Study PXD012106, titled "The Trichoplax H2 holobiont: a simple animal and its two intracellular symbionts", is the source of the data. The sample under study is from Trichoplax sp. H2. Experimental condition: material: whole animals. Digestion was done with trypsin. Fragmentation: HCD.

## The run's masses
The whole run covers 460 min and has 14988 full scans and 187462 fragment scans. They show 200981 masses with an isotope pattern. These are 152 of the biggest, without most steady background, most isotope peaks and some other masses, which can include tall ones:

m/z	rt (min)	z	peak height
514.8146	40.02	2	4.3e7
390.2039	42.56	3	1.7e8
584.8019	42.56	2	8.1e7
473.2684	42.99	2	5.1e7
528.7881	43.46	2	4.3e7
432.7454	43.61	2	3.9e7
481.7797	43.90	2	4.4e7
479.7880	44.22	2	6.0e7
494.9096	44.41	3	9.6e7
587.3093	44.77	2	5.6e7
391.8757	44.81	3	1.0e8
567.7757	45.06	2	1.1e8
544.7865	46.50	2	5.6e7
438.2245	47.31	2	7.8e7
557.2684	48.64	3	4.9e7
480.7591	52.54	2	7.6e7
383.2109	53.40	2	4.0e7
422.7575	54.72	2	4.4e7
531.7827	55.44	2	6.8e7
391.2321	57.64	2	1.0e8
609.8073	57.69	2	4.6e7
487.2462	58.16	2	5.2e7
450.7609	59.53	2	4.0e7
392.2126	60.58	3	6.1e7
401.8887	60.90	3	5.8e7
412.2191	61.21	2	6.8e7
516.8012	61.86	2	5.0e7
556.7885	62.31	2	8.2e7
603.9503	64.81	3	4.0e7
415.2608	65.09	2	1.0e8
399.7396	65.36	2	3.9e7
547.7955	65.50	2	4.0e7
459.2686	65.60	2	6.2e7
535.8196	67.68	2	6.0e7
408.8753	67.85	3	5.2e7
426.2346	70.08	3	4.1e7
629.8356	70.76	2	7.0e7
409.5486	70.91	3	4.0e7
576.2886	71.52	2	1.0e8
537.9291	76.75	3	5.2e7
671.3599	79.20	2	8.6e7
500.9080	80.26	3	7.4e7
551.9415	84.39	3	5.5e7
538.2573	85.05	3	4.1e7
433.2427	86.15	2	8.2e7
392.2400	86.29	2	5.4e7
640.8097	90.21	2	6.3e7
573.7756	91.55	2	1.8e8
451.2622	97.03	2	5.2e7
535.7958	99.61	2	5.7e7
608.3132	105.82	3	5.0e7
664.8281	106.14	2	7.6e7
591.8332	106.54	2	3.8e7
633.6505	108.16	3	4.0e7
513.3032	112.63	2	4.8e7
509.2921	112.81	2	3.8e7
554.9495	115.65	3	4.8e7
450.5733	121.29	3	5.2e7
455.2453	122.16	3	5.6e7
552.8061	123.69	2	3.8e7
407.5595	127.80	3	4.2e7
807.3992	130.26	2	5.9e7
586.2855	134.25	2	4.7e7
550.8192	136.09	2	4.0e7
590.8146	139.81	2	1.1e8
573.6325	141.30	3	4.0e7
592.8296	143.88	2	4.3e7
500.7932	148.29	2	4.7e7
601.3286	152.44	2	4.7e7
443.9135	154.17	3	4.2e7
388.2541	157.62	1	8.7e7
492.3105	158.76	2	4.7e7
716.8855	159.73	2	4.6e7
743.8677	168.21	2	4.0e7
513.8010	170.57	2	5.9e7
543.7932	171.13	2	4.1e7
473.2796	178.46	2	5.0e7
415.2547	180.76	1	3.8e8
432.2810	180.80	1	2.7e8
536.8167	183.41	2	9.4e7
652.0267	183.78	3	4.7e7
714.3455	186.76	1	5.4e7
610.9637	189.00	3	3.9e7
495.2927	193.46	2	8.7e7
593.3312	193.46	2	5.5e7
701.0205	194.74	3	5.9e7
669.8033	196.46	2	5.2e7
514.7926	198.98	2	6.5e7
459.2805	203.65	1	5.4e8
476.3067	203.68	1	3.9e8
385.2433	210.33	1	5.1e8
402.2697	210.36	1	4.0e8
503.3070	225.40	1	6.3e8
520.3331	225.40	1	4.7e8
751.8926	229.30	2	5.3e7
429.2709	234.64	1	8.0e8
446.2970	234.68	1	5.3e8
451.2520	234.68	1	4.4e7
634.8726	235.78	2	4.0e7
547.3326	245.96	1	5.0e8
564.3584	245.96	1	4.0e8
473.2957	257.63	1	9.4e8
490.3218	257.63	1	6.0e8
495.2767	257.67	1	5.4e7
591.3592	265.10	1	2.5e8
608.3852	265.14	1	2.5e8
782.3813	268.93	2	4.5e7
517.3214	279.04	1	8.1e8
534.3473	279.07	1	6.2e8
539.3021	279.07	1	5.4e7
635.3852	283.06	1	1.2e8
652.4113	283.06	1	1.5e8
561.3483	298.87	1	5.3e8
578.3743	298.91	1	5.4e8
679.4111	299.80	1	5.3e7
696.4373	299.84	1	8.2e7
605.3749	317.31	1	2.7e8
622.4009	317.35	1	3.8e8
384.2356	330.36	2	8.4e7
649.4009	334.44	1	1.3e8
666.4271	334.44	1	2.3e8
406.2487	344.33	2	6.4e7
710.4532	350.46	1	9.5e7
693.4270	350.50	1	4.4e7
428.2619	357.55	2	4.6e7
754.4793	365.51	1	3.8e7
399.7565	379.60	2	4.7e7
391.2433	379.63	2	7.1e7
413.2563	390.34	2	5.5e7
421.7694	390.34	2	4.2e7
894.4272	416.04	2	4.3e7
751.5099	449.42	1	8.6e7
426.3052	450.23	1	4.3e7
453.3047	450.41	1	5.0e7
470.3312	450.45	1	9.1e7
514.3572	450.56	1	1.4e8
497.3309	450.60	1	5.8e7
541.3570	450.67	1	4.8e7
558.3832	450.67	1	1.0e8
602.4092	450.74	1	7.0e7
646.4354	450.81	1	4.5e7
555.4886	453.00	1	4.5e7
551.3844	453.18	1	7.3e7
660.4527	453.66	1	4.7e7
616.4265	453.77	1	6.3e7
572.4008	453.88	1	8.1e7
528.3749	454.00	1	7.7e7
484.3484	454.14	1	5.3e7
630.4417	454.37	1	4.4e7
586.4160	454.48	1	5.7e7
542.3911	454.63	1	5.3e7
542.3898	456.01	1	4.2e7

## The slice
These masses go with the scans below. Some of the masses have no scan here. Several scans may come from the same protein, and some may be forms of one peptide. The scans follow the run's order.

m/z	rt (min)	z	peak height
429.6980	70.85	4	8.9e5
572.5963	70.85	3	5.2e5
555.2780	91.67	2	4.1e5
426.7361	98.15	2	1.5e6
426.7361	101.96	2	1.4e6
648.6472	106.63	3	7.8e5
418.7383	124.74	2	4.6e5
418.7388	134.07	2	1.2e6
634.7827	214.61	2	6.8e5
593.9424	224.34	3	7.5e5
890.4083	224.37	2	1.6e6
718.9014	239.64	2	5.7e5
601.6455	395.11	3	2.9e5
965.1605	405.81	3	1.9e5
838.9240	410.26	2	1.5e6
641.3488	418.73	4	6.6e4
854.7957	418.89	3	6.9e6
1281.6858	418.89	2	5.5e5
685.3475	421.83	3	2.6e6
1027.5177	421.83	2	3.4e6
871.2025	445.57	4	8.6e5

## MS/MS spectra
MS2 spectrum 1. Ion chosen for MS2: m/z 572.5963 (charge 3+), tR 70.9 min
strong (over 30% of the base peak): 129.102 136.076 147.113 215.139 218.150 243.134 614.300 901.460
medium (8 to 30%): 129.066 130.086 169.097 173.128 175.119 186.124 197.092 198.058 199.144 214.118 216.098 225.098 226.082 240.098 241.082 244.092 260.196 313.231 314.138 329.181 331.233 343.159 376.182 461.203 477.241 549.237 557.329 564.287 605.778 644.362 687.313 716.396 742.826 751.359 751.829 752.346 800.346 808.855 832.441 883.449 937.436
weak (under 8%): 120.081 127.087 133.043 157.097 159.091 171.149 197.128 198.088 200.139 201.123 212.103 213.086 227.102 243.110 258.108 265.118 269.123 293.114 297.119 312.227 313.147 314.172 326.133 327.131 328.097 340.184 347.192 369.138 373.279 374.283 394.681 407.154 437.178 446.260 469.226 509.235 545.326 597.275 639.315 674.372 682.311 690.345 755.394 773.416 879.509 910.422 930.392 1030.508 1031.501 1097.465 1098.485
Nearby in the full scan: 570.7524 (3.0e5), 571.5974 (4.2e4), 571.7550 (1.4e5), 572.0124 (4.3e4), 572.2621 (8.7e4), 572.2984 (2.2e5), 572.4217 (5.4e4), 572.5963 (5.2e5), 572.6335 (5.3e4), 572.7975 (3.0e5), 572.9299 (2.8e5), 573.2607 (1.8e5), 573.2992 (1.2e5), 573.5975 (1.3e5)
Suggested sequence: VNEYLC[Carbamidomethyl]WHHSNTR [0.99]
Ion assignments: y1+ +R 175.12, y4+ +SNT 477.24, y5+ +H 614.30, y6+ +H 751.36, y6++ 376.18, y7+ +W 937.44, y7++ 469.23, y8+ +C[Carbamidomethyl] 1097.47, y8++ 549.24, y9++ +L 605.78, y10++ +Y 687.31, y11++ +E 751.83, y12++ +N 808.86, b2+ +VN 214.12, b3+ +E 343.16, y5-NH3+ 597.28, y11-H2O++ 742.83, y12-NH3++ 800.35, b2-NH3+ 197.09, b3-NH3+ 326.13, a2+ 186.12, int NEY 407.15, int WHH 461.20, immonium C(cam) 133.04, immonium Y 136.08, immonium W 159.09

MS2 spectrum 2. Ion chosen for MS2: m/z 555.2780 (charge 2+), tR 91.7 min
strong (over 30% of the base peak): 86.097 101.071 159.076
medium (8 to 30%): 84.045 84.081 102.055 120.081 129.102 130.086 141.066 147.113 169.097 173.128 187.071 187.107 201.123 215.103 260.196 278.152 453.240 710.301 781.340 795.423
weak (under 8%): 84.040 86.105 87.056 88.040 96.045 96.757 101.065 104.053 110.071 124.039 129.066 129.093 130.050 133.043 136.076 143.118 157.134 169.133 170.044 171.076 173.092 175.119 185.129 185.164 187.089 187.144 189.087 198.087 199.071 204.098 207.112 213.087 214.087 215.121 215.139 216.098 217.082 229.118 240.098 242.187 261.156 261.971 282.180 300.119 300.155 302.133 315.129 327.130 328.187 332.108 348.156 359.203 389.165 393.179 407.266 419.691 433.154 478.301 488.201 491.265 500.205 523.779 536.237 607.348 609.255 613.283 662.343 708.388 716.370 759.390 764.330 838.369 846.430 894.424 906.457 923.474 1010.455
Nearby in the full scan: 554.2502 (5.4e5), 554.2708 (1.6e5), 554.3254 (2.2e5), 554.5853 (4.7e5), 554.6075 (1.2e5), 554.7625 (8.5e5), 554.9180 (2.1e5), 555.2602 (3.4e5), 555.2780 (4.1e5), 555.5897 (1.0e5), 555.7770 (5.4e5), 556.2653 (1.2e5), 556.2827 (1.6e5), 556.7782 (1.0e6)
Suggested sequence: GEQSTEAFLK [0.99]
Ion assignments: y1+ +K 147.11, y2+ +L 260.20, y3+ +F 407.27, y4+ +A 478.30, y5+ +E 607.35, y6+ +T 708.39, y7+ +S 795.42, y8+ +Q 923.47, b2+ +GE 187.07, b3+ +Q 315.13, y1-H2O+ 129.10, y1-NH3+ 130.09, y2-H2O+ 242.19, y8-NH3+ 906.46, y8-H2O++ 453.24, a2+ 159.08, int TEA 302.13, int EAF 348.16, int STEA 389.17, immonium E-H2O 84.05, immonium K-NH3 84.08, immonium L/I 86.10, immonium Q 101.07, immonium E 102.06, immonium F 120.08

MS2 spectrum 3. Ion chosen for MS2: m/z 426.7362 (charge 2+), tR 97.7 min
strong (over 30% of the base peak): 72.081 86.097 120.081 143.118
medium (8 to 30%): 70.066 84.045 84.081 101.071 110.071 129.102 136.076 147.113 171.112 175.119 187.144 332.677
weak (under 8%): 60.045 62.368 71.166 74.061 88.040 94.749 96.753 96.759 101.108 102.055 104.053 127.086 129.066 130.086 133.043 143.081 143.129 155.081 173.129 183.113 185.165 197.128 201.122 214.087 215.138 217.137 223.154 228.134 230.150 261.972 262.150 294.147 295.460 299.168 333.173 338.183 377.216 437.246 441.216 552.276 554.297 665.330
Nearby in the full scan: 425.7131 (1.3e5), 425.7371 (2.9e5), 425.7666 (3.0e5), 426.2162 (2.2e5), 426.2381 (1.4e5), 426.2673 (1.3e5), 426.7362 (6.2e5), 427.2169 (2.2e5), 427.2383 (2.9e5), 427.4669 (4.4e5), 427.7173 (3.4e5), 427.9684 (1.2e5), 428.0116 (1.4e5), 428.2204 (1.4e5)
Suggested sequence: AVQIFM[Oxidation]K [0.45]; or AVQLFM[Oxidation]K [0.45]
Leucine and isoleucine cannot be told apart here.
Ion assignments, assuming the first: y1+ +K 147.11, y2+ +M[Oxidation] 294.15, y3+ +F 441.22, y4+ +I 554.30, b2+ +AV 171.11, b3+ +Q 299.17, y1-H2O+ 129.10, y1-NH3+ 130.09, y2-CH4SO+ 230.15, y3-CH4SO+ 377.22, y5-NH3+ 665.33, y5-NH3++ 333.17, a2+ 143.12, int VQ 228.13, immonium V 72.08, immonium Q-NH3 84.05, immonium K-NH3 84.08, immonium L/I 86.10, immonium Q 101.07, immonium K 101.11, immonium M 104.05, immonium F 120.08

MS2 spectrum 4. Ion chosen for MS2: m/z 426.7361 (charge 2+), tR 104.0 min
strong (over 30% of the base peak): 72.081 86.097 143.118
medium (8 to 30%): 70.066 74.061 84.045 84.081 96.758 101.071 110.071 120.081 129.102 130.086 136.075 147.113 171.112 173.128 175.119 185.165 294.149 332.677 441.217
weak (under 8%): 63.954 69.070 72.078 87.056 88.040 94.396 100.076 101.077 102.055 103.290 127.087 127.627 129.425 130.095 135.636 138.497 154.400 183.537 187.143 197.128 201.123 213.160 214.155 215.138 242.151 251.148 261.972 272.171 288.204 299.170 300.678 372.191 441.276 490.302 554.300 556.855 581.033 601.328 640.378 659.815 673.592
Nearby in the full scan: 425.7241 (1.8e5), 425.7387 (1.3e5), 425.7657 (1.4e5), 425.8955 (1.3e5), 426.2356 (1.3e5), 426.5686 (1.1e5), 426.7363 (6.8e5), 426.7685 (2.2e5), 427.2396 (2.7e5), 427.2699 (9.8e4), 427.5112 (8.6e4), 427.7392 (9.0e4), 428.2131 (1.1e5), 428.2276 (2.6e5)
Suggested sequence: AVQIFM[Oxidation]K [0.50]; or AVQLFM[Oxidation]K [0.50]
Leucine and isoleucine cannot be told apart here.
Ion assignments, assuming the first: y1+ +K 147.11, y2+ +M[Oxidation] 294.15, y3+ +F 441.22, y4+ +I 554.30, b2+ +AV 171.11, b3+ +Q 299.17, y1-H2O+ 129.10, y1-NH3+ 130.09, y4-CH4SO+ 490.30, a2+ 143.12, int QI-CO 214.16, int QI 242.15, immonium V 72.08, immonium Q-NH3 84.05, immonium K-NH3 84.08, immonium L/I 86.10, immonium Q 101.07, immonium F 120.08

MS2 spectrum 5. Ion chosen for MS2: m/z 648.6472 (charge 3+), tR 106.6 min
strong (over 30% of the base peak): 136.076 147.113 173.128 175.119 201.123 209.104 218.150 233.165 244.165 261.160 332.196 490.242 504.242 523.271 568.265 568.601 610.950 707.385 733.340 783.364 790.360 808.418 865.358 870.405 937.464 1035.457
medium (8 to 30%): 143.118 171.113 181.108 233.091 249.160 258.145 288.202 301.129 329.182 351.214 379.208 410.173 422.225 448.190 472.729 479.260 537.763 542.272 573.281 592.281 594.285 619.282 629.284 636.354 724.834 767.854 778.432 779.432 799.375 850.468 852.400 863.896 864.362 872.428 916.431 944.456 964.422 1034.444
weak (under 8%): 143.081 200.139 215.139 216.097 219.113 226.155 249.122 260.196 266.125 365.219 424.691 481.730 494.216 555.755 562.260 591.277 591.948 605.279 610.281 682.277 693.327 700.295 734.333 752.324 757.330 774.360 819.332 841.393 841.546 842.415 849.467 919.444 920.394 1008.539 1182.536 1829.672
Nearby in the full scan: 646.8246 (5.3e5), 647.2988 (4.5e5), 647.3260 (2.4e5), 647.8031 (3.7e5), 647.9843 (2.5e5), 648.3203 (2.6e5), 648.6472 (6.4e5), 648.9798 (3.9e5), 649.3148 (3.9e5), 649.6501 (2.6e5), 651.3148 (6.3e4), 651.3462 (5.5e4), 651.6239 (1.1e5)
Suggested sequence: LGAHYQEAHETIDNFAK [0.99]
Ion assignments: y1+ +K 147.11, y2+ +A 218.15, y3+ +F 365.22, y4+ +N 479.26, y5+ +D 594.29, y7+ +TI 808.42, y8+ +E 937.46, y9++ +H 537.76, y10++ +A 573.28, y13++ +YQE 783.36, y14+++ +H 568.27, y15+++ +A 591.95, y16+++ +G 610.95, b2+ +LG 171.11, b4+ +AH 379.21, b5+ +Y 542.27, b7+ +QE 799.38, b8+ +A 870.41, b9++ +H 504.24, b11++ +ET 619.28, b13++ +ID 733.34, b14++ +N 790.36, b15++ +F 863.90, y2-H2O+ 200.14, y2-NH3+ 201.12, y8-H2O+ 919.44, y11-NH3++ 629.28, y13-H2O++ 774.36, b8-H2O+ 852.40, b11-H2O++ 610.28, a2+ 143.12, a4+ 351.21, a8+ 842.42, int GAH 266.13, immonium Y 136.08, y14+++ 13C 568.60, y15+++ 13C 592.28

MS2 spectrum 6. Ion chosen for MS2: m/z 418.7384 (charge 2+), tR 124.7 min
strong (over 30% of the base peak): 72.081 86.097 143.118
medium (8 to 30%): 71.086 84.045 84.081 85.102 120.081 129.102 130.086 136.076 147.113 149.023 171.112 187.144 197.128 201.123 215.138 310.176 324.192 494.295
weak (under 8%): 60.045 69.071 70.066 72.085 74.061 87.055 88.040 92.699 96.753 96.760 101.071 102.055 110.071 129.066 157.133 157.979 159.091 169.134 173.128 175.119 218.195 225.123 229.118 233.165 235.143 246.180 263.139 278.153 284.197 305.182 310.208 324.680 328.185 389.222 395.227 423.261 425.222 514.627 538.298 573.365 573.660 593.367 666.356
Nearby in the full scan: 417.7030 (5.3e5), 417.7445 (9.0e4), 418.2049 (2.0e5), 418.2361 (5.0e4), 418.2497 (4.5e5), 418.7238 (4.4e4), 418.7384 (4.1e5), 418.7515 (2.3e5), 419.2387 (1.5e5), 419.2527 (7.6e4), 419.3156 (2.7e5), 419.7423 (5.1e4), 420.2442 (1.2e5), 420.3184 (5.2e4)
Suggested sequence: AVQIFMK [0.50]; or AVQLFMK [0.45]
Leucine and isoleucine cannot be told apart here.
Ion assignments, assuming the first: y1+ +K 147.11, y2+ +M 278.15, y3+ +F 425.22, y4+ +I 538.30, y5+ +Q 666.36, b2+ +AV 171.11, y1-H2O+ 129.10, y1-NH3+ 130.09, b4-NH3+ 395.23, a2+ 143.12, immonium V 72.08, immonium Q-NH3 84.05, immonium K-NH3 84.08, immonium L/I 86.10, immonium Q 101.07, immonium F 120.08

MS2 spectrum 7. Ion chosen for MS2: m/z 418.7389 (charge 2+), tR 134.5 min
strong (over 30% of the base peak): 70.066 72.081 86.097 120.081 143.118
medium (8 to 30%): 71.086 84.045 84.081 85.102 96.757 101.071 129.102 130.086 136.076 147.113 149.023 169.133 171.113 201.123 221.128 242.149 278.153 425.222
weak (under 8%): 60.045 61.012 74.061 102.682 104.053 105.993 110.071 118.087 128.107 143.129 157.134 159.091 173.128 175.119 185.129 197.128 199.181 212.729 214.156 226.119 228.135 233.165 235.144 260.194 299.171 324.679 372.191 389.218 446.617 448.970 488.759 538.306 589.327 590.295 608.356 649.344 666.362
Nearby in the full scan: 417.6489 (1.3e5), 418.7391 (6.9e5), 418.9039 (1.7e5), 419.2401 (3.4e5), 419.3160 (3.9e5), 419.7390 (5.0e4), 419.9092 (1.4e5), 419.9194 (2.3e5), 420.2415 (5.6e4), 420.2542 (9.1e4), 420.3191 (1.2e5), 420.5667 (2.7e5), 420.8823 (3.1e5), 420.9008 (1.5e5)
Suggested sequence: AVQIFMK [0.50]; or AVQLFMK [0.50]
Leucine and isoleucine cannot be told apart here.
Ion assignments, assuming the first: y1+ +K 147.11, y2+ +M 278.15, y3+ +F 425.22, y4+ +I 538.31, y5+ +Q 666.36, b2+ +AV 171.11, b3+ +Q 299.17, y1-H2O+ 129.10, y1-NH3+ 130.09, a2+ 143.12, int QI-CO 214.16, int VQ 228.14, int QI 242.15, int QIF 389.22, immonium V 72.08, immonium Q-NH3 84.05, immonium K-NH3 84.08, immonium L/I 86.10, immonium Q 101.07, immonium M 104.05, immonium F 120.08

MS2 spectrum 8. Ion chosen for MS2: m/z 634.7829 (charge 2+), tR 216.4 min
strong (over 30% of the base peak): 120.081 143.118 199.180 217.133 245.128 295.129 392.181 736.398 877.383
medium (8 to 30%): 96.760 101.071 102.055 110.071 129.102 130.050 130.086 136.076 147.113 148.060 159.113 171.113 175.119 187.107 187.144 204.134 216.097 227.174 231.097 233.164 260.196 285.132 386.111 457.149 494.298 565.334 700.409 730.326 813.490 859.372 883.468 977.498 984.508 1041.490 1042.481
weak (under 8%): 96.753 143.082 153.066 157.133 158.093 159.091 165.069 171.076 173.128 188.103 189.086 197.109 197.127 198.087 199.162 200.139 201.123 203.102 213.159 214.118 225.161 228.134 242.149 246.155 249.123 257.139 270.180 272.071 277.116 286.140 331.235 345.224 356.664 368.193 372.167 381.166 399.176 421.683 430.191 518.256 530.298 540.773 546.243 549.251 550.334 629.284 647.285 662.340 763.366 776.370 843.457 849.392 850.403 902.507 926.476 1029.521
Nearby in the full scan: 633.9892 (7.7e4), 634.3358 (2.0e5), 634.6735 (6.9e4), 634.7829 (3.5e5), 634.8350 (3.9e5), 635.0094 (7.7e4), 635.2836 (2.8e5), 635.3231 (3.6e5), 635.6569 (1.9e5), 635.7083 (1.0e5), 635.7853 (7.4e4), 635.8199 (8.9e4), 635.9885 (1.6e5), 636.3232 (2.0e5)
Suggested sequence: HFNFTTEPFE [0.99]
Ion assignments: y1+ +E 148.06, y2+ +F 295.13, y3+ +P 392.18, b2+ +HF 285.13, b3+ +N 399.18, b4+ +F 546.24, b5+ +T 647.29, b7+ +TE 877.38, y1-H2O+ 130.05, y2-H2O+ 277.12, b3-H2O+ 381.17, b5-H2O+ 629.28, b6-H2O+ 730.33, b7-H2O+ 859.37, b7-H2O++ 430.19, a2+ 257.14, a7+ 849.39, immonium E 102.06, immonium H 110.07, immonium F 120.08, a7+ 13C 850.40
Further peaks fit a co-eluting peptide: GLNTFGEYVIR (2+, m/z 634.84): b2+ 171.11, y1+ 175.12, y4+ 550.33, y6+ 736.40, y7+ 883.47, y8+ 984.51

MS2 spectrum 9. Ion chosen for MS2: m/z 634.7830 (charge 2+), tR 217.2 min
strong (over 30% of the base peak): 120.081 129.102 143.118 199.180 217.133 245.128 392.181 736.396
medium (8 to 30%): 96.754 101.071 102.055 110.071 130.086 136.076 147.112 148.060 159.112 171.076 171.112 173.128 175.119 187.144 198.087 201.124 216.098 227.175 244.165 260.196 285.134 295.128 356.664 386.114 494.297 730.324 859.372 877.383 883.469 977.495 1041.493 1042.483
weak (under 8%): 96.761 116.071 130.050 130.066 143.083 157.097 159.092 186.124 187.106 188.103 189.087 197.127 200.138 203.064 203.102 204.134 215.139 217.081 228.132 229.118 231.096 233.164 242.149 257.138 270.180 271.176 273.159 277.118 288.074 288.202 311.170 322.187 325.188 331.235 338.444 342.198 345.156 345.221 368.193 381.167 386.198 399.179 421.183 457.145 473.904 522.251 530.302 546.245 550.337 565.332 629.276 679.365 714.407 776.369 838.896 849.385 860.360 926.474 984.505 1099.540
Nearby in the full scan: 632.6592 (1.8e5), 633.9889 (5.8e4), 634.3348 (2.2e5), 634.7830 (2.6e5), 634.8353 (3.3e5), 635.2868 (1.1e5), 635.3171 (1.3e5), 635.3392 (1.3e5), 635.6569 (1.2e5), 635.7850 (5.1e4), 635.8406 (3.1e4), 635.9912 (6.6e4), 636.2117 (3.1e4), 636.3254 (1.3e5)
Same precursor as scan 8. The peaks in common include that scan's b2+, b3+, b4+, b7+, y1+, y2+ and y3+.
Suggested sequence: HFNFTTEPFE [0.99]
Ion assignments: y1+ +E 148.06, y2+ +F 295.13, y3+ +P 392.18, b2+ +HF 285.13, b3+ +N 399.18, b4+ +F 546.25, b7+ +TTE 877.38, y1-H2O+ 130.05, y2-H2O+ 277.12, b3-H2O+ 381.17, b6-H2O+ 730.32, b7-H2O+ 859.37, b7-NH3+ 860.36, a2+ 257.14, a7+ 849.39, immonium E 102.06, immonium H 110.07, immonium F 120.08
Further peaks fit a co-eluting peptide: LIDDM[Oxidation]VAYALK (2+, m/z 634.34): y1+ 147.11, b2+ 227.18, y2+ 260.20, y3+ 331.24, y4+ 494.30, y5+ 565.33, y9+ 1041.49

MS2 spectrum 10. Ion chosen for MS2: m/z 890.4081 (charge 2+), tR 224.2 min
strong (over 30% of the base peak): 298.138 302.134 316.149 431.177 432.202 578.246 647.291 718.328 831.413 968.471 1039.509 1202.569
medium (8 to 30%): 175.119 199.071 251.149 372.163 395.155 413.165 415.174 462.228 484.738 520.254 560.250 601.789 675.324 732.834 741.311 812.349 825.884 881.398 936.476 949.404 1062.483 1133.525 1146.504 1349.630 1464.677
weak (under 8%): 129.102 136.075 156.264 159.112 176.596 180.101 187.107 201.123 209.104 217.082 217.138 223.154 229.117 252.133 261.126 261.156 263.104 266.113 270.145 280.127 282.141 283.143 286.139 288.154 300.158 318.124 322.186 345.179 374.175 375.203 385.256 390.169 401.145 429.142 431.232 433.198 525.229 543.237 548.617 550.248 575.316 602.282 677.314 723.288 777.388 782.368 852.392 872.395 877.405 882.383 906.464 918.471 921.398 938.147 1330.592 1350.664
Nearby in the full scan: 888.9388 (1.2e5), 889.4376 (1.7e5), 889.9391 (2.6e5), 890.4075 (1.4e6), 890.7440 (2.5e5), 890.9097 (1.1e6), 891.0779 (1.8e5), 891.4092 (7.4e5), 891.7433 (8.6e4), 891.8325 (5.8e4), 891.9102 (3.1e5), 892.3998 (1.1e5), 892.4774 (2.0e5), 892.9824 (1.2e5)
Suggested sequence: [Acetyl]-SSVDFYAHLASQPC[Carbamidomethyl]R [0.99]
Ion assignments: y1+ +R 175.12, y3+ +PC[Carbamidomethyl] 432.20, y5+ +SQ 647.29, y6+ +A 718.33, y7+ +L 831.41, y8+ +H 968.47, y8++ 484.74, y9+ +A 1039.51, y9++ 520.25, y10+ +Y 1202.57, y10++ 601.79, y11+ +F 1349.63, y11++ 675.32, y12+ +D 1464.68, y12++ 732.83, y13++ +V 782.37, y14++ +S 825.88, b2+ +[Acetyl]-SS 217.08, b3+ +V 316.15, b4+ +D 431.18, b5+ +F 578.25, b6+ +Y 741.31, b7+ +A 812.35, b8+ +H 949.40, b9+ +L 1062.48, b10+ +A 1133.53, y2-NH3+ 318.12, y3-NH3+ 415.17, y4-NH3+ 543.24, b2-H2O+ 199.07, b3-H2O+ 298.14, b4-H2O+ 413.17, b6-H2O+ 723.29, b12-H2O+ 1330.59, a3+ 288.15, a5+ 550.25, precursor-H2O++ 881.40, int SV-CO 159.11, int SV 187.11, int AH 209.10, int HL-CO 223.15, int HL 251.15, int DF 263.10, int SVD 302.13, int AHL 322.19, int YAH 372.16, immonium Y 136.08

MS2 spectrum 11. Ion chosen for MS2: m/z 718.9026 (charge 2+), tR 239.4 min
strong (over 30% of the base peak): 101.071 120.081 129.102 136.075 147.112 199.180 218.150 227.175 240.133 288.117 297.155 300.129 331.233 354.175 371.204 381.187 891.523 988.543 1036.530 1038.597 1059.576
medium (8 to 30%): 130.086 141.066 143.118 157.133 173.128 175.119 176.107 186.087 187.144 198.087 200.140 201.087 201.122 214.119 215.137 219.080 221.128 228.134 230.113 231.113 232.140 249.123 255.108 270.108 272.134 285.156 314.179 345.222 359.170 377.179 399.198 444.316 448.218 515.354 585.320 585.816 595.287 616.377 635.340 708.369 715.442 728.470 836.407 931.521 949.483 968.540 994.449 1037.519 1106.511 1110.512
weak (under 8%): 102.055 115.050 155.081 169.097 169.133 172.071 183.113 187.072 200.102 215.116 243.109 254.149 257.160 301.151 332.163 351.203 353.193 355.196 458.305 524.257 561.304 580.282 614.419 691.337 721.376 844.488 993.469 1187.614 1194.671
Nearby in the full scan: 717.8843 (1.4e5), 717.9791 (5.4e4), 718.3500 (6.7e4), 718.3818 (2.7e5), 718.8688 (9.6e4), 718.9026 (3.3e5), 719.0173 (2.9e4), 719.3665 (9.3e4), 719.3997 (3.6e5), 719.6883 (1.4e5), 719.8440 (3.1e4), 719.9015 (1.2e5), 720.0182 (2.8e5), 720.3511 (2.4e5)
Suggested sequence: GGAGGVFYNVAIIAK [0.90]
Ion assignments: y1+ +K 147.11, y2+ +A 218.15, y3+ +I 331.23, y4+ +I 444.32, y5+ +A 515.35, y6+ +V 614.42, y7+ +N 728.47, y8+ +Y 891.52, y9+ +F 1038.60, y11+ +GV 1194.67, b2+ +GG 115.05, b3+ +A 186.09, b4+ +G 243.11, b5+ +G 300.13, b6+ +V 399.20, b11+ 993.47, y1-H2O+ 129.10, y1-NH3+ 130.09, y2-H2O+ 200.14, y2-NH3+ 201.12, b6-H2O+ 381.19, a5+ 272.13, a6+ 371.20, int GGV 214.12, int NVA 285.16, int YNV 377.18, int YNVA 448.22, immonium F 120.08, immonium Y 136.08

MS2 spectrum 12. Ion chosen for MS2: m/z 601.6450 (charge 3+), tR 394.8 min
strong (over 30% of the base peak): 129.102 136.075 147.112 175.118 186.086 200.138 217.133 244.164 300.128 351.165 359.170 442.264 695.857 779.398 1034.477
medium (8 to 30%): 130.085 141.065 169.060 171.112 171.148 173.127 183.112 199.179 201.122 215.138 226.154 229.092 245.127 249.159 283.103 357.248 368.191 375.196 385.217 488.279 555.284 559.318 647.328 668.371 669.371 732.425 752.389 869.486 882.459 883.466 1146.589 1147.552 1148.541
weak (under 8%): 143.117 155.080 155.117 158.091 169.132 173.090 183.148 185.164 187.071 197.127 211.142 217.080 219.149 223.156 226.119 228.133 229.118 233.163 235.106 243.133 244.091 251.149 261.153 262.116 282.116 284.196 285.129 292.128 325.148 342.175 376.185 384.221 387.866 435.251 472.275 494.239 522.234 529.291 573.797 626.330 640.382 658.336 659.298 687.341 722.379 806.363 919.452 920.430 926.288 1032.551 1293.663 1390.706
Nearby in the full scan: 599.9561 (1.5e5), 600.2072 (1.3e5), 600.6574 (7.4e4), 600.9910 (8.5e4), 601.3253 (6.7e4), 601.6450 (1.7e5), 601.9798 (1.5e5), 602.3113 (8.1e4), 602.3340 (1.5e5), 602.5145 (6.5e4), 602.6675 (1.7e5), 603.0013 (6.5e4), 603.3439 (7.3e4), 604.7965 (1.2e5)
Suggested sequence: ANNIPFNYHFIDLPK [0.99]
Ion assignments: y1+ +K 147.11, y2+ +P 244.16, y3+ +L 357.25, y4+ +D 472.28, y6+ +FI 732.43, y7+ +H 869.49, y8+ +Y 1032.55, y9+ +N 1146.59, y9++ 573.80, y10+ +F 1293.66, y10++ 647.33, y11+ +P 1390.71, y11++ 695.86, b2+ +AN 186.09, b3+ +N 300.13, y1-H2O+ 129.10, y1-NH3+ 130.09, y2-H2O+ 226.15, y11-NH3++ 687.34, b2-NH3+ 169.06, b3-H2O+ 282.12, b3-NH3+ 283.10, a2+ 158.09, int NNI 342.18, int PFN 359.17, int FID 376.19, int PFNY 522.23, immonium Y 136.08
Further peaks fit a co-eluting peptide: VALITAATDGIGYAIAER (3+, m/z 602.33): b2+ 171.11, y1+ 175.12, b3+ 284.20, y3+ 375.20, y4+ 488.28, y5+ 559.32, y6+ 722.38, y7+ 779.40

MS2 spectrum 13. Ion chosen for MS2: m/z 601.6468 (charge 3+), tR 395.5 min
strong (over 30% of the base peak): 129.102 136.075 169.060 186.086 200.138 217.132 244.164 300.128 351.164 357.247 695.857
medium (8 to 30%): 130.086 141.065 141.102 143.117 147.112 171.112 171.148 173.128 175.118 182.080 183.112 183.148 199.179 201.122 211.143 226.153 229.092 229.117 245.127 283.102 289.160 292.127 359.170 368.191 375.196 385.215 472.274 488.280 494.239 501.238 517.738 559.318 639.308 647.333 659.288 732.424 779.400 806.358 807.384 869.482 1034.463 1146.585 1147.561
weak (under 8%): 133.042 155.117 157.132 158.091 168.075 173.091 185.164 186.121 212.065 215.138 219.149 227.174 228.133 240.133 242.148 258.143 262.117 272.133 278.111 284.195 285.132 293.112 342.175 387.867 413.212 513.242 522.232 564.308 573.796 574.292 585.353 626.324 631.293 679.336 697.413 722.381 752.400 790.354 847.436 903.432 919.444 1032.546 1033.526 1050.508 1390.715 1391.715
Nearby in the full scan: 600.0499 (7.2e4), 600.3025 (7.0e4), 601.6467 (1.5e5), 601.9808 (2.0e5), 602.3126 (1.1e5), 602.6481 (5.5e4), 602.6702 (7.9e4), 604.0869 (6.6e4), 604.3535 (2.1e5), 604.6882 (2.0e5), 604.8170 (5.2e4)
The same precursor as scan 12. Shared peaks include that scan's y6+, y7+, y8+, y9+, y9++, y10++, y11+ and y11++.
Suggested sequence: ANNIPFNYHFIDLPK [0.99]
Ion assignments: y1+ +K 147.11, y2+ +P 244.16, y3+ +L 357.25, y4+ +D 472.27, y5+ +I 585.35, y6+ +F 732.42, y7+ +H 869.48, y8+ +Y 1032.55, y9+ +N 1146.59, y9++ 573.80, y10++ +F 647.33, y11+ +P 1390.72, y11++ 695.86, y12++ +I 752.40, b2+ +AN 186.09, b3+ +N 300.13, b4+ +I 413.21, y1-H2O+ 129.10, y1-NH3+ 130.09, y2-H2O+ 226.15, b2-H2O+ 168.08, b2-NH3+ 169.06, b3-NH3+ 283.10, a2+ 158.09, a3+ 272.13, a4+ 385.22, int IP-CO 183.15, int NI-CO 200.14, int ID-CO 201.12, int IP 211.14, int PF-CO 217.13, int NI 228.13, int NN 229.09, int ID 229.12, int PF 245.13, int FN 262.12, int NY 278.11, int HF 285.13, int NNI 342.18, int PFN 359.17, int HFID 513.24, int PFNY 522.23, int PFNYH 659.29, int PFNYHF 806.36, immonium Y 136.08, y11+ 13C 1391.72

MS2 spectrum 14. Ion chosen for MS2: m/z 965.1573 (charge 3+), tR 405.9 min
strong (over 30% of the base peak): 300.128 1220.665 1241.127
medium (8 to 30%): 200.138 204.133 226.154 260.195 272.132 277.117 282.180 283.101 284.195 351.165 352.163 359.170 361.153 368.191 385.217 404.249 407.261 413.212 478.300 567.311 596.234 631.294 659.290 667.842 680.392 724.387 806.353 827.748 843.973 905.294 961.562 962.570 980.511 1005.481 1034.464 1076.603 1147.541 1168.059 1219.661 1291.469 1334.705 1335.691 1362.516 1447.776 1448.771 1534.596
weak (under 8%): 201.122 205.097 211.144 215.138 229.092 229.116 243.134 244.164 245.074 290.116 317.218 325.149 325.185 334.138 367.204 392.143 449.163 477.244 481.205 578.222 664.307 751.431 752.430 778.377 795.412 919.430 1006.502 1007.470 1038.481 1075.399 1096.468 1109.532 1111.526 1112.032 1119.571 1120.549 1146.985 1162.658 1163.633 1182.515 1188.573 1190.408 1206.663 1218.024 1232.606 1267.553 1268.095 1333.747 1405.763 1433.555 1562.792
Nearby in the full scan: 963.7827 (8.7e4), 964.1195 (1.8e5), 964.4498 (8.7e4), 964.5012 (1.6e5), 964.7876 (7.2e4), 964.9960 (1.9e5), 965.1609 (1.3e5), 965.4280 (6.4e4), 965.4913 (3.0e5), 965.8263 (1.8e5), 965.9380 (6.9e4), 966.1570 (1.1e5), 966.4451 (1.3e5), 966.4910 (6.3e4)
Compared with scan 13, this peptide measures about 1090.53 Da heavier. Shared peaks include scan 13's b3+ and b4+. Moved by the same mass, divided by the ion's charge: that scan's y2+ to 1334.71 (y12+ here), y3+ to 1447.78 (y13+ here), y4+ to 1562.79 (y14+ here), y11++ to 1241.13 (y21++ here).
Suggested sequence: ANNIPFNYHFIDLPKGEQSTEAFLK [0.90]
Ion assignments: y2+ +LK 260.20, y3+ +F 407.26, y3++ 204.13, y4+ +A 478.30, y7+ +STE 795.41, y10+ +GEQ 1109.53, y12+ +PK 1334.71, y12++ 667.84, y13+ +L 1447.78, y13++ 724.39, y14+ +D 1562.79, y17++ +HFI 980.51, y21++ 1241.13, b3+ +ANN 300.13, b4+ +I 413.21, y21-NH3++ 1232.61, b3-NH3+ 283.10, a3+ 272.13, a4+ 385.22, int NIP 325.19, int PFN 359.17, int PFNYH 659.29, int PFNYHF 806.35, y13+ 13C 1448.77

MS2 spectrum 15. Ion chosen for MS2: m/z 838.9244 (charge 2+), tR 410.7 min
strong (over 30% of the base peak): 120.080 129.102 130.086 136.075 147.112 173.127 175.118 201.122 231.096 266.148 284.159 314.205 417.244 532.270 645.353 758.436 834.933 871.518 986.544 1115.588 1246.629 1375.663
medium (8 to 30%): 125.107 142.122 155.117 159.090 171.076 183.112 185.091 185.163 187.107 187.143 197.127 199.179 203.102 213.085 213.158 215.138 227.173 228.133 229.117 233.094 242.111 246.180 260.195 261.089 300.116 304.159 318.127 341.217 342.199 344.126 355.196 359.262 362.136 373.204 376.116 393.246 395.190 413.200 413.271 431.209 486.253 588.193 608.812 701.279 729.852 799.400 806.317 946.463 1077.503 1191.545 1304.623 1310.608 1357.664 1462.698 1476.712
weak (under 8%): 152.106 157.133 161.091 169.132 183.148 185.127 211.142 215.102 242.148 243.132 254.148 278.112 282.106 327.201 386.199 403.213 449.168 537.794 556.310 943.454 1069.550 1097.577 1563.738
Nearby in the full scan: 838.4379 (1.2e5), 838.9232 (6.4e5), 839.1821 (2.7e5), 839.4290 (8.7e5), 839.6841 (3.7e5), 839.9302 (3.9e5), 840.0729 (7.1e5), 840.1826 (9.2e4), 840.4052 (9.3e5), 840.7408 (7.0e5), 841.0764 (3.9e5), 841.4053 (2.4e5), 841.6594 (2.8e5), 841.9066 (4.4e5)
Suggested sequence: LTSALNMFENYFVK [0.99]
Ion assignments: y1+ +K 147.11, y2+ +V 246.18, y3+ +F 393.25, y4+ +Y 556.31, y6+ +EN 799.40, y7+ +F 946.46, y8+ +M 1077.50, y9+ +N 1191.55, y10+ +L 1304.62, y11+ +A 1375.66, y12+ +S 1462.70, y13+ +T 1563.74, b2+ +LT 215.14, b4+ +SA 373.20, y1-H2O+ 129.10, y1-NH3+ 130.09, y11-H2O+ 1357.66, b2-H2O+ 197.13, b3-H2O+ 284.16, b4-H2O+ 355.20, a2+ 187.14, int SALN 386.20, immonium F 120.08, immonium Y 136.08

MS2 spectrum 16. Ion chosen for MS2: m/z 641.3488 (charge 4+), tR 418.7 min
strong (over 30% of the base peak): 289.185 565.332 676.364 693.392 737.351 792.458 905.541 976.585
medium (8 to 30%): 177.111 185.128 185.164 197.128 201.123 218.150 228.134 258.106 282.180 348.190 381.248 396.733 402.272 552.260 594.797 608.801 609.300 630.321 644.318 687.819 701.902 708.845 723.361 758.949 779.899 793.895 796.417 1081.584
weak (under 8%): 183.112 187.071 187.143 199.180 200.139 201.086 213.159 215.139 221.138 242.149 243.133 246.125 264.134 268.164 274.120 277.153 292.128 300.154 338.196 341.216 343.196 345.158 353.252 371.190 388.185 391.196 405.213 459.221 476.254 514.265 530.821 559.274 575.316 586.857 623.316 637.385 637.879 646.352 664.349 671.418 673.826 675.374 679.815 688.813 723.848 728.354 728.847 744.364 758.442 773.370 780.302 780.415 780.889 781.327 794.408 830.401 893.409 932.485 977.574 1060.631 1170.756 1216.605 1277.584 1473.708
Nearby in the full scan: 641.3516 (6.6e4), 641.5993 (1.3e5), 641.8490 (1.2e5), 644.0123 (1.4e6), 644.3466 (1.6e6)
Suggested sequence: VPAIKDGDFC[Carbamidomethyl]LAEGIAIVQYLAAK [0.99]
Ion assignments: y2+ +AK 218.15, y3+ +A 289.19, y4+ +L 402.27, y5+ +Y 565.33, y6+ +Q 693.39, y7+ +V 792.46, y7++ 396.73, y8+ +I 905.54, y9+ +A 976.59, b2+ +VP 197.13, b3+ +A 268.16, b4+ +I 381.25, b8+ 796.42, b10++ +FC[Carbamidomethyl] 552.26, b11+ +L 1216.61, b11++ 608.80, b12++ +A 644.32, b13++ +E 708.85, b14+ +G 1473.71, b14++ 737.35, b15++ +I 793.90, y2-H2O+ 200.14, y2-NH3+ 201.12, y6-NH3+ 676.36, y17-H2O++ 932.49, b14-H2O++ 728.35, b14-NH3++ 728.85, a4+ 353.25, int AI 185.13, int IV-CO 185.16, int EG 187.07, int AE 201.09, int IV 213.16, int VQ 228.13, int GIA 242.15, int C[Carbamidomethyl]L-CO 246.13, int AEG 258.11, int QY-CO 264.13, int C[Carbamidomethyl]L 274.12, int YL 277.15, int PAI 282.18, int QY 292.13, int EGI 300.15, int IVQ 341.22, int C[Carbamidomethyl]LA 345.16, int YLA 348.19, int LAEG 371.19, int VQY 391.20, int QYL 405.21, b11++ 13C 609.30

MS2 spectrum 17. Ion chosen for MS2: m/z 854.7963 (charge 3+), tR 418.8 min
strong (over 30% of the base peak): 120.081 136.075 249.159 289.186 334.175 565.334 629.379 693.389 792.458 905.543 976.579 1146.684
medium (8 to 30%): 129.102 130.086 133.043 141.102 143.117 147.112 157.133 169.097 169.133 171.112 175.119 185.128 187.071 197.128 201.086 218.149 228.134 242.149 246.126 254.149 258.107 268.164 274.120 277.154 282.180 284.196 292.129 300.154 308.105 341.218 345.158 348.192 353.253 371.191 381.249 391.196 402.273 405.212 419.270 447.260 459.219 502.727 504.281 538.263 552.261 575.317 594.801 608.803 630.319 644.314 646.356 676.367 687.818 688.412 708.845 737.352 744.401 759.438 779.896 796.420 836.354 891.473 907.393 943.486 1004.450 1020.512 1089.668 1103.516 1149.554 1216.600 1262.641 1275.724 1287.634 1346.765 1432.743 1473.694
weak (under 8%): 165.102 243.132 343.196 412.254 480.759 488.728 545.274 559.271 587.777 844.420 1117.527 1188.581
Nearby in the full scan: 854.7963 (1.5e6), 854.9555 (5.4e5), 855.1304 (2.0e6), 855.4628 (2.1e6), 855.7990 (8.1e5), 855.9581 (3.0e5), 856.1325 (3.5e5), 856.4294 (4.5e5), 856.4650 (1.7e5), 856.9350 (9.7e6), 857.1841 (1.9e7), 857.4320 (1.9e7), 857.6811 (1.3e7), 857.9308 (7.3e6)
Same neutral mass as scan 16, at another charge and at about the same time. The peaks in common include that scan's y2+, y3+, y4+, y5+, y6+, y7+, y8+ and y9+.
Suggested sequence: VPAIKDGDFC[Carbamidomethyl]LAEGIAIVQYLAAK [0.99]
Ion assignments: y1+ +K 147.11, y2+ +A 218.15, y3+ +A 289.19, y4+ +L 402.27, y5+ +Y 565.33, y6+ +Q 693.39, y7+ +V 792.46, y8+ +I 905.54, y9+ +A 976.58, y10+ +I 1089.67, y11+ +G 1146.68, y12+ +E 1275.72, y13+ +A 1346.77, b2+ +VP 197.13, b3+ +A 268.16, b4+ +I 381.25, b8+ 796.42, b9+ +F 943.49, b10+ +C[Carbamidomethyl] 1103.52, b10++ 552.26, b11+ +L 1216.60, b11++ 608.80, b12+ +A 1287.63, b13++ +E 708.85, b14+ +G 1473.69, b14++ 737.35, y1-H2O+ 129.10, y1-NH3+ 130.09, y6-NH3+ 676.37, a2+ 169.13, a4+ 353.25, int PA-CO 141.10, int GI-CO 143.12, int AI-CO 157.13, int PA 169.10, int GI 171.11, int AI 185.13, int EG 187.07, int AE 201.09, int VQ 228.13, int GIA 242.15, int C[Carbamidomethyl]L-CO 246.13, int YL-CO 249.16, int AEG 258.11, int C[Carbamidomethyl]L 274.12, int YL 277.15, int PAI 282.18, int AIV 284.20, int QY 292.13, int EGI 300.15, int FC[Carbamidomethyl] 308.11, int IVQ 341.22, int C[Carbamidomethyl]LA 345.16, int YLA 348.19, int LAEG 371.19, int VQY 391.20, int QYL 405.21, int AIVQ 412.25, int IVQY 504.28, immonium F 120.08, immonium C(cam) 133.04, immonium Y 136.08

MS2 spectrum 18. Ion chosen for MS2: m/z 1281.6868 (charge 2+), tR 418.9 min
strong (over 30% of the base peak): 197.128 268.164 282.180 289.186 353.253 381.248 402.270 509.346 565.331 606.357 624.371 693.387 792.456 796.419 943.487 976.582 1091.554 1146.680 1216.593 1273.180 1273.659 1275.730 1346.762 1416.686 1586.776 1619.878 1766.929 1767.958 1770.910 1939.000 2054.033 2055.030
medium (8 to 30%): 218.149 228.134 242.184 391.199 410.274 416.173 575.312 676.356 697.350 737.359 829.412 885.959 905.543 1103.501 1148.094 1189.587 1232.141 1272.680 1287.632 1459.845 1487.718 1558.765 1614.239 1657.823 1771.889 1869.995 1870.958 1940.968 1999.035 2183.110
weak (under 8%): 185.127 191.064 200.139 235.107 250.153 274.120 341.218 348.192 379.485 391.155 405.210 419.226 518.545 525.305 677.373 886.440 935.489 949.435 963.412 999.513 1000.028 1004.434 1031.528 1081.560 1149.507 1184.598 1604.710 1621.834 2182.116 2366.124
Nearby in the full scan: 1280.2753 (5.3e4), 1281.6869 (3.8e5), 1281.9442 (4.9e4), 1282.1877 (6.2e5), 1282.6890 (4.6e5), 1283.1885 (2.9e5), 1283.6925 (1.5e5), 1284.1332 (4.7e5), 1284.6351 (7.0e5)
The same neutral mass as scan 16, in a different charge state and at about the same time. The peaks in common include scan 16's y2+, y3+, y4+, y5+, y6+, y7+, y8+ and y9+.
Suggested sequence: VPAIKDGDFC[Carbamidomethyl]LAEGIAIVQYLAAK [0.99]
Ion assignments: y2+ +AK 218.15, y3+ +A 289.19, y4+ +L 402.27, y5+ +Y 565.33, y6+ +Q 693.39, y7+ +V 792.46, y8+ +I 905.54, y9+ +A 976.58, y11+ +GI 1146.68, y12+ +E 1275.73, y13+ +A 1346.76, y14+ +L 1459.85, y15+ +C[Carbamidomethyl] 1619.88, y16+ +F 1766.93, y18+ +GD 1939.00, y19+ +D 2054.03, y20+ +K 2182.12, y20++ 1091.55, y21++ +I 1148.09, y23++ +PA 1232.14, b2+ +VP 197.13, b3+ +A 268.16, b4+ +I 381.25, b5+ +K 509.35, b6+ +D 624.37, b8+ +GD 796.42, b9+ +F 943.49, b10+ +C[Carbamidomethyl] 1103.50, b11+ +L 1216.59, b12+ +A 1287.63, b13+ +E 1416.69, b14++ +G 737.36, b15+ +I 1586.78, b16+ +A 1657.82, b16++ 829.41, b17+ +I 1770.91, b17++ 885.96, b18+ +V 1870.00, b18++ 935.49, b19++ +Q 999.51, y2-H2O+ 200.14, y6-NH3+ 676.36, b3-H2O+ 250.15, b6-H2O+ 606.36, a4+ 353.25, precursor-H2O++ 1272.68, precursor-NH3++ 1273.18, int AI 185.13, int VQ 228.13, int IK 242.18, int C[Carbamidomethyl]L 274.12, int PAI 282.18, int IVQ 341.22, int YLA 348.19, int QYL 405.21, int PAIK 410.27, int KDGD 416.17, int YLAA 419.23, y19+ 13C 2055.03

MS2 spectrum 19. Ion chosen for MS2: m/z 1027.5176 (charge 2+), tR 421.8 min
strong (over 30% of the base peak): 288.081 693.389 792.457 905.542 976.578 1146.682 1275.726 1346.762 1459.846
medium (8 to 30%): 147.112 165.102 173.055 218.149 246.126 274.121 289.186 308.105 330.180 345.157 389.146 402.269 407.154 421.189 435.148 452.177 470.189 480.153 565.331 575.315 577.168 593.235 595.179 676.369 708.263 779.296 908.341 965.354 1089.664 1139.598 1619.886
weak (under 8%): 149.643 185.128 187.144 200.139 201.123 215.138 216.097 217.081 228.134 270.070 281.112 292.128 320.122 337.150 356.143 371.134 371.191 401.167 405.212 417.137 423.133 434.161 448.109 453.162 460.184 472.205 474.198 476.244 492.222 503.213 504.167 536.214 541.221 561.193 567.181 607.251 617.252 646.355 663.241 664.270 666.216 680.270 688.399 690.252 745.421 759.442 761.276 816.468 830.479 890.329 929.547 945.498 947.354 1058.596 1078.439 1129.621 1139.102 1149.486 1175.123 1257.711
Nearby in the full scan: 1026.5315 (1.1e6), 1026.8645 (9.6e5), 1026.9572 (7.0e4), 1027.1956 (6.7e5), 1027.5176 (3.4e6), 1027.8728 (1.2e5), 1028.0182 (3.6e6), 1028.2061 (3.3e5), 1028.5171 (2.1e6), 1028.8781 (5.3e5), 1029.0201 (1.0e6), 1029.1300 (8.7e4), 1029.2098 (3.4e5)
Against scan 18, the neutral mass is about 508.34 Da lighter. Shared peaks include scan 18's y7+, y8+, y9+, y11+, y12+, y13+, y14+ and y15+. Moved by the same mass: that scan's b8+ to 288.08 (b3+ here), b9+ to 435.15 (b4+ here), b11+ to 708.26 (b6+ here), b12+ to 779.30 (b7+ here), b13+ to 908.34 (b8+ here).
Suggested sequence: DGDFC[Carbamidomethyl]LAEGIAIVQYLAAK [0.99]
Ion assignments: y1+ +K 147.11, y2+ +A 218.15, y3+ +A 289.19, y4+ +L 402.27, y5+ +Y 565.33, y6+ +Q 693.39, y7+ +V 792.46, y8+ +I 905.54, y9+ +A 976.58, y10+ +I 1089.66, y11+ +G 1146.68, y12+ +E 1275.73, y13+ +A 1346.76, y14+ +L 1459.85, y15+ +C[Carbamidomethyl] 1619.89, b2+ +DG 173.06, b3+ +D 288.08, b4+ +F 435.15, b5+ +C[Carbamidomethyl] 595.18, b6+ +L 708.26, b7+ +A 779.30, b8+ +E 908.34, b9+ +G 965.35, b10+ +I 1078.44, b11+ +A 1149.49, y2-H2O+ 200.14, y2-NH3+ 201.12, y6-NH3+ 676.37, y12-H2O+ 1257.71, b3-H2O+ 270.07, b4-H2O+ 417.14, b5-H2O+ 577.17, b6-H2O+ 690.25, b8-H2O+ 890.33, b9-H2O+ 947.35, a4+ 407.15, a5+ 567.18, a6+ 680.27, int LA 185.13, int VQ 228.13, int C[Carbamidomethyl]L-CO 246.13, int C[Carbamidomethyl]L 274.12, int QY 292.13, int FC[Carbamidomethyl] 308.11, int GDF 320.12, int C[Carbamidomethyl]LA 345.16, int LAEG 371.19, int QYL 405.21, int FC[Carbamidomethyl]L 421.19, int DFC[Carbamidomethyl] 423.13, int C[Carbamidomethyl]LAE 474.20, int GDFC[Carbamidomethyl] 480.15, int FC[Carbamidomethyl]LA 492.22, int DFC[Carbamidomethyl]L 536.21

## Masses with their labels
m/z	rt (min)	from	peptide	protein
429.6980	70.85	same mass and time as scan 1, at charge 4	VNEYLC[Carbamidomethyl]WHHSNTR	glutathione transferase (B3S557)
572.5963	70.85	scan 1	VNEYLC[Carbamidomethyl]WHHSNTR	glutathione transferase (B3S557)
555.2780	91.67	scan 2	GEQSTEAFLK	glutathione transferase (B3S557)
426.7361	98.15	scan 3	AVQIFM[Oxidation]K (I or L uncertain)	glutathione transferase (B3S557)
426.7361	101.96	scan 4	AVQIFM[Oxidation]K (I or L uncertain)	glutathione transferase (B3S557)
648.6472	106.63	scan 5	LGAHYQEAHETIDNFAK	glutathione transferase (B3S557)
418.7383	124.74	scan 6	AVQIFMK (I or L uncertain)	glutathione transferase (B3S557)
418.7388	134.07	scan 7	AVQIFMK (I or L uncertain)	glutathione transferase (B3S557)
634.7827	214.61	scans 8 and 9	HFNFTTEPFE	glutathione transferase (B3S557)
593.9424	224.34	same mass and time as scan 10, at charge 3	[Acetyl]-SSVDFYAHLASQPC[Carbamidomethyl]R	glutathione transferase (B3S557)
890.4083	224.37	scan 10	[Acetyl]-SSVDFYAHLASQPC[Carbamidomethyl]R	glutathione transferase (B3S557)
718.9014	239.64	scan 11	GGAGGVFYNVAIIAK	glutathione transferase (B3S557)
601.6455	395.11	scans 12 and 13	ANNIPFNYHFIDLPK	glutathione transferase (B3S557)
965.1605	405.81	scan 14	ANNIPFNYHFIDLPKGEQSTEAFLK	glutathione transferase (B3S557)
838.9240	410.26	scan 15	LTSALNMFENYFVK	glutathione transferase (B3S557)
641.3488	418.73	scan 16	VPAIKDGDFC[Carbamidomethyl]LAEGIAIVQYLAAK	glutathione transferase (B3S557)
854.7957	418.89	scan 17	VPAIKDGDFC[Carbamidomethyl]LAEGIAIVQYLAAK	glutathione transferase (B3S557)
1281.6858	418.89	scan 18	VPAIKDGDFC[Carbamidomethyl]LAEGIAIVQYLAAK	glutathione transferase (B3S557)
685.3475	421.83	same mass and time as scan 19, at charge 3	DGDFC[Carbamidomethyl]LAEGIAIVQYLAAK	glutathione transferase (B3S557)
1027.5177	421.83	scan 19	DGDFC[Carbamidomethyl]LAEGIAIVQYLAAK	glutathione transferase (B3S557)
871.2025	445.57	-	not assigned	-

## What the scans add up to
- Scans 1, 2, 3, 4, 5, 6, 7, 8, 9, 10, 11, 12, 13, 14, 15, 16, 17, 18 and 19: 12 peptides of glutathione transferase (TRIADDRAFT_59204, B3S557, Trichoplax adhaerens). These scans cover residues 2-48, 55-78, 96-123, 141-154 and 203-229 of its 229 residues.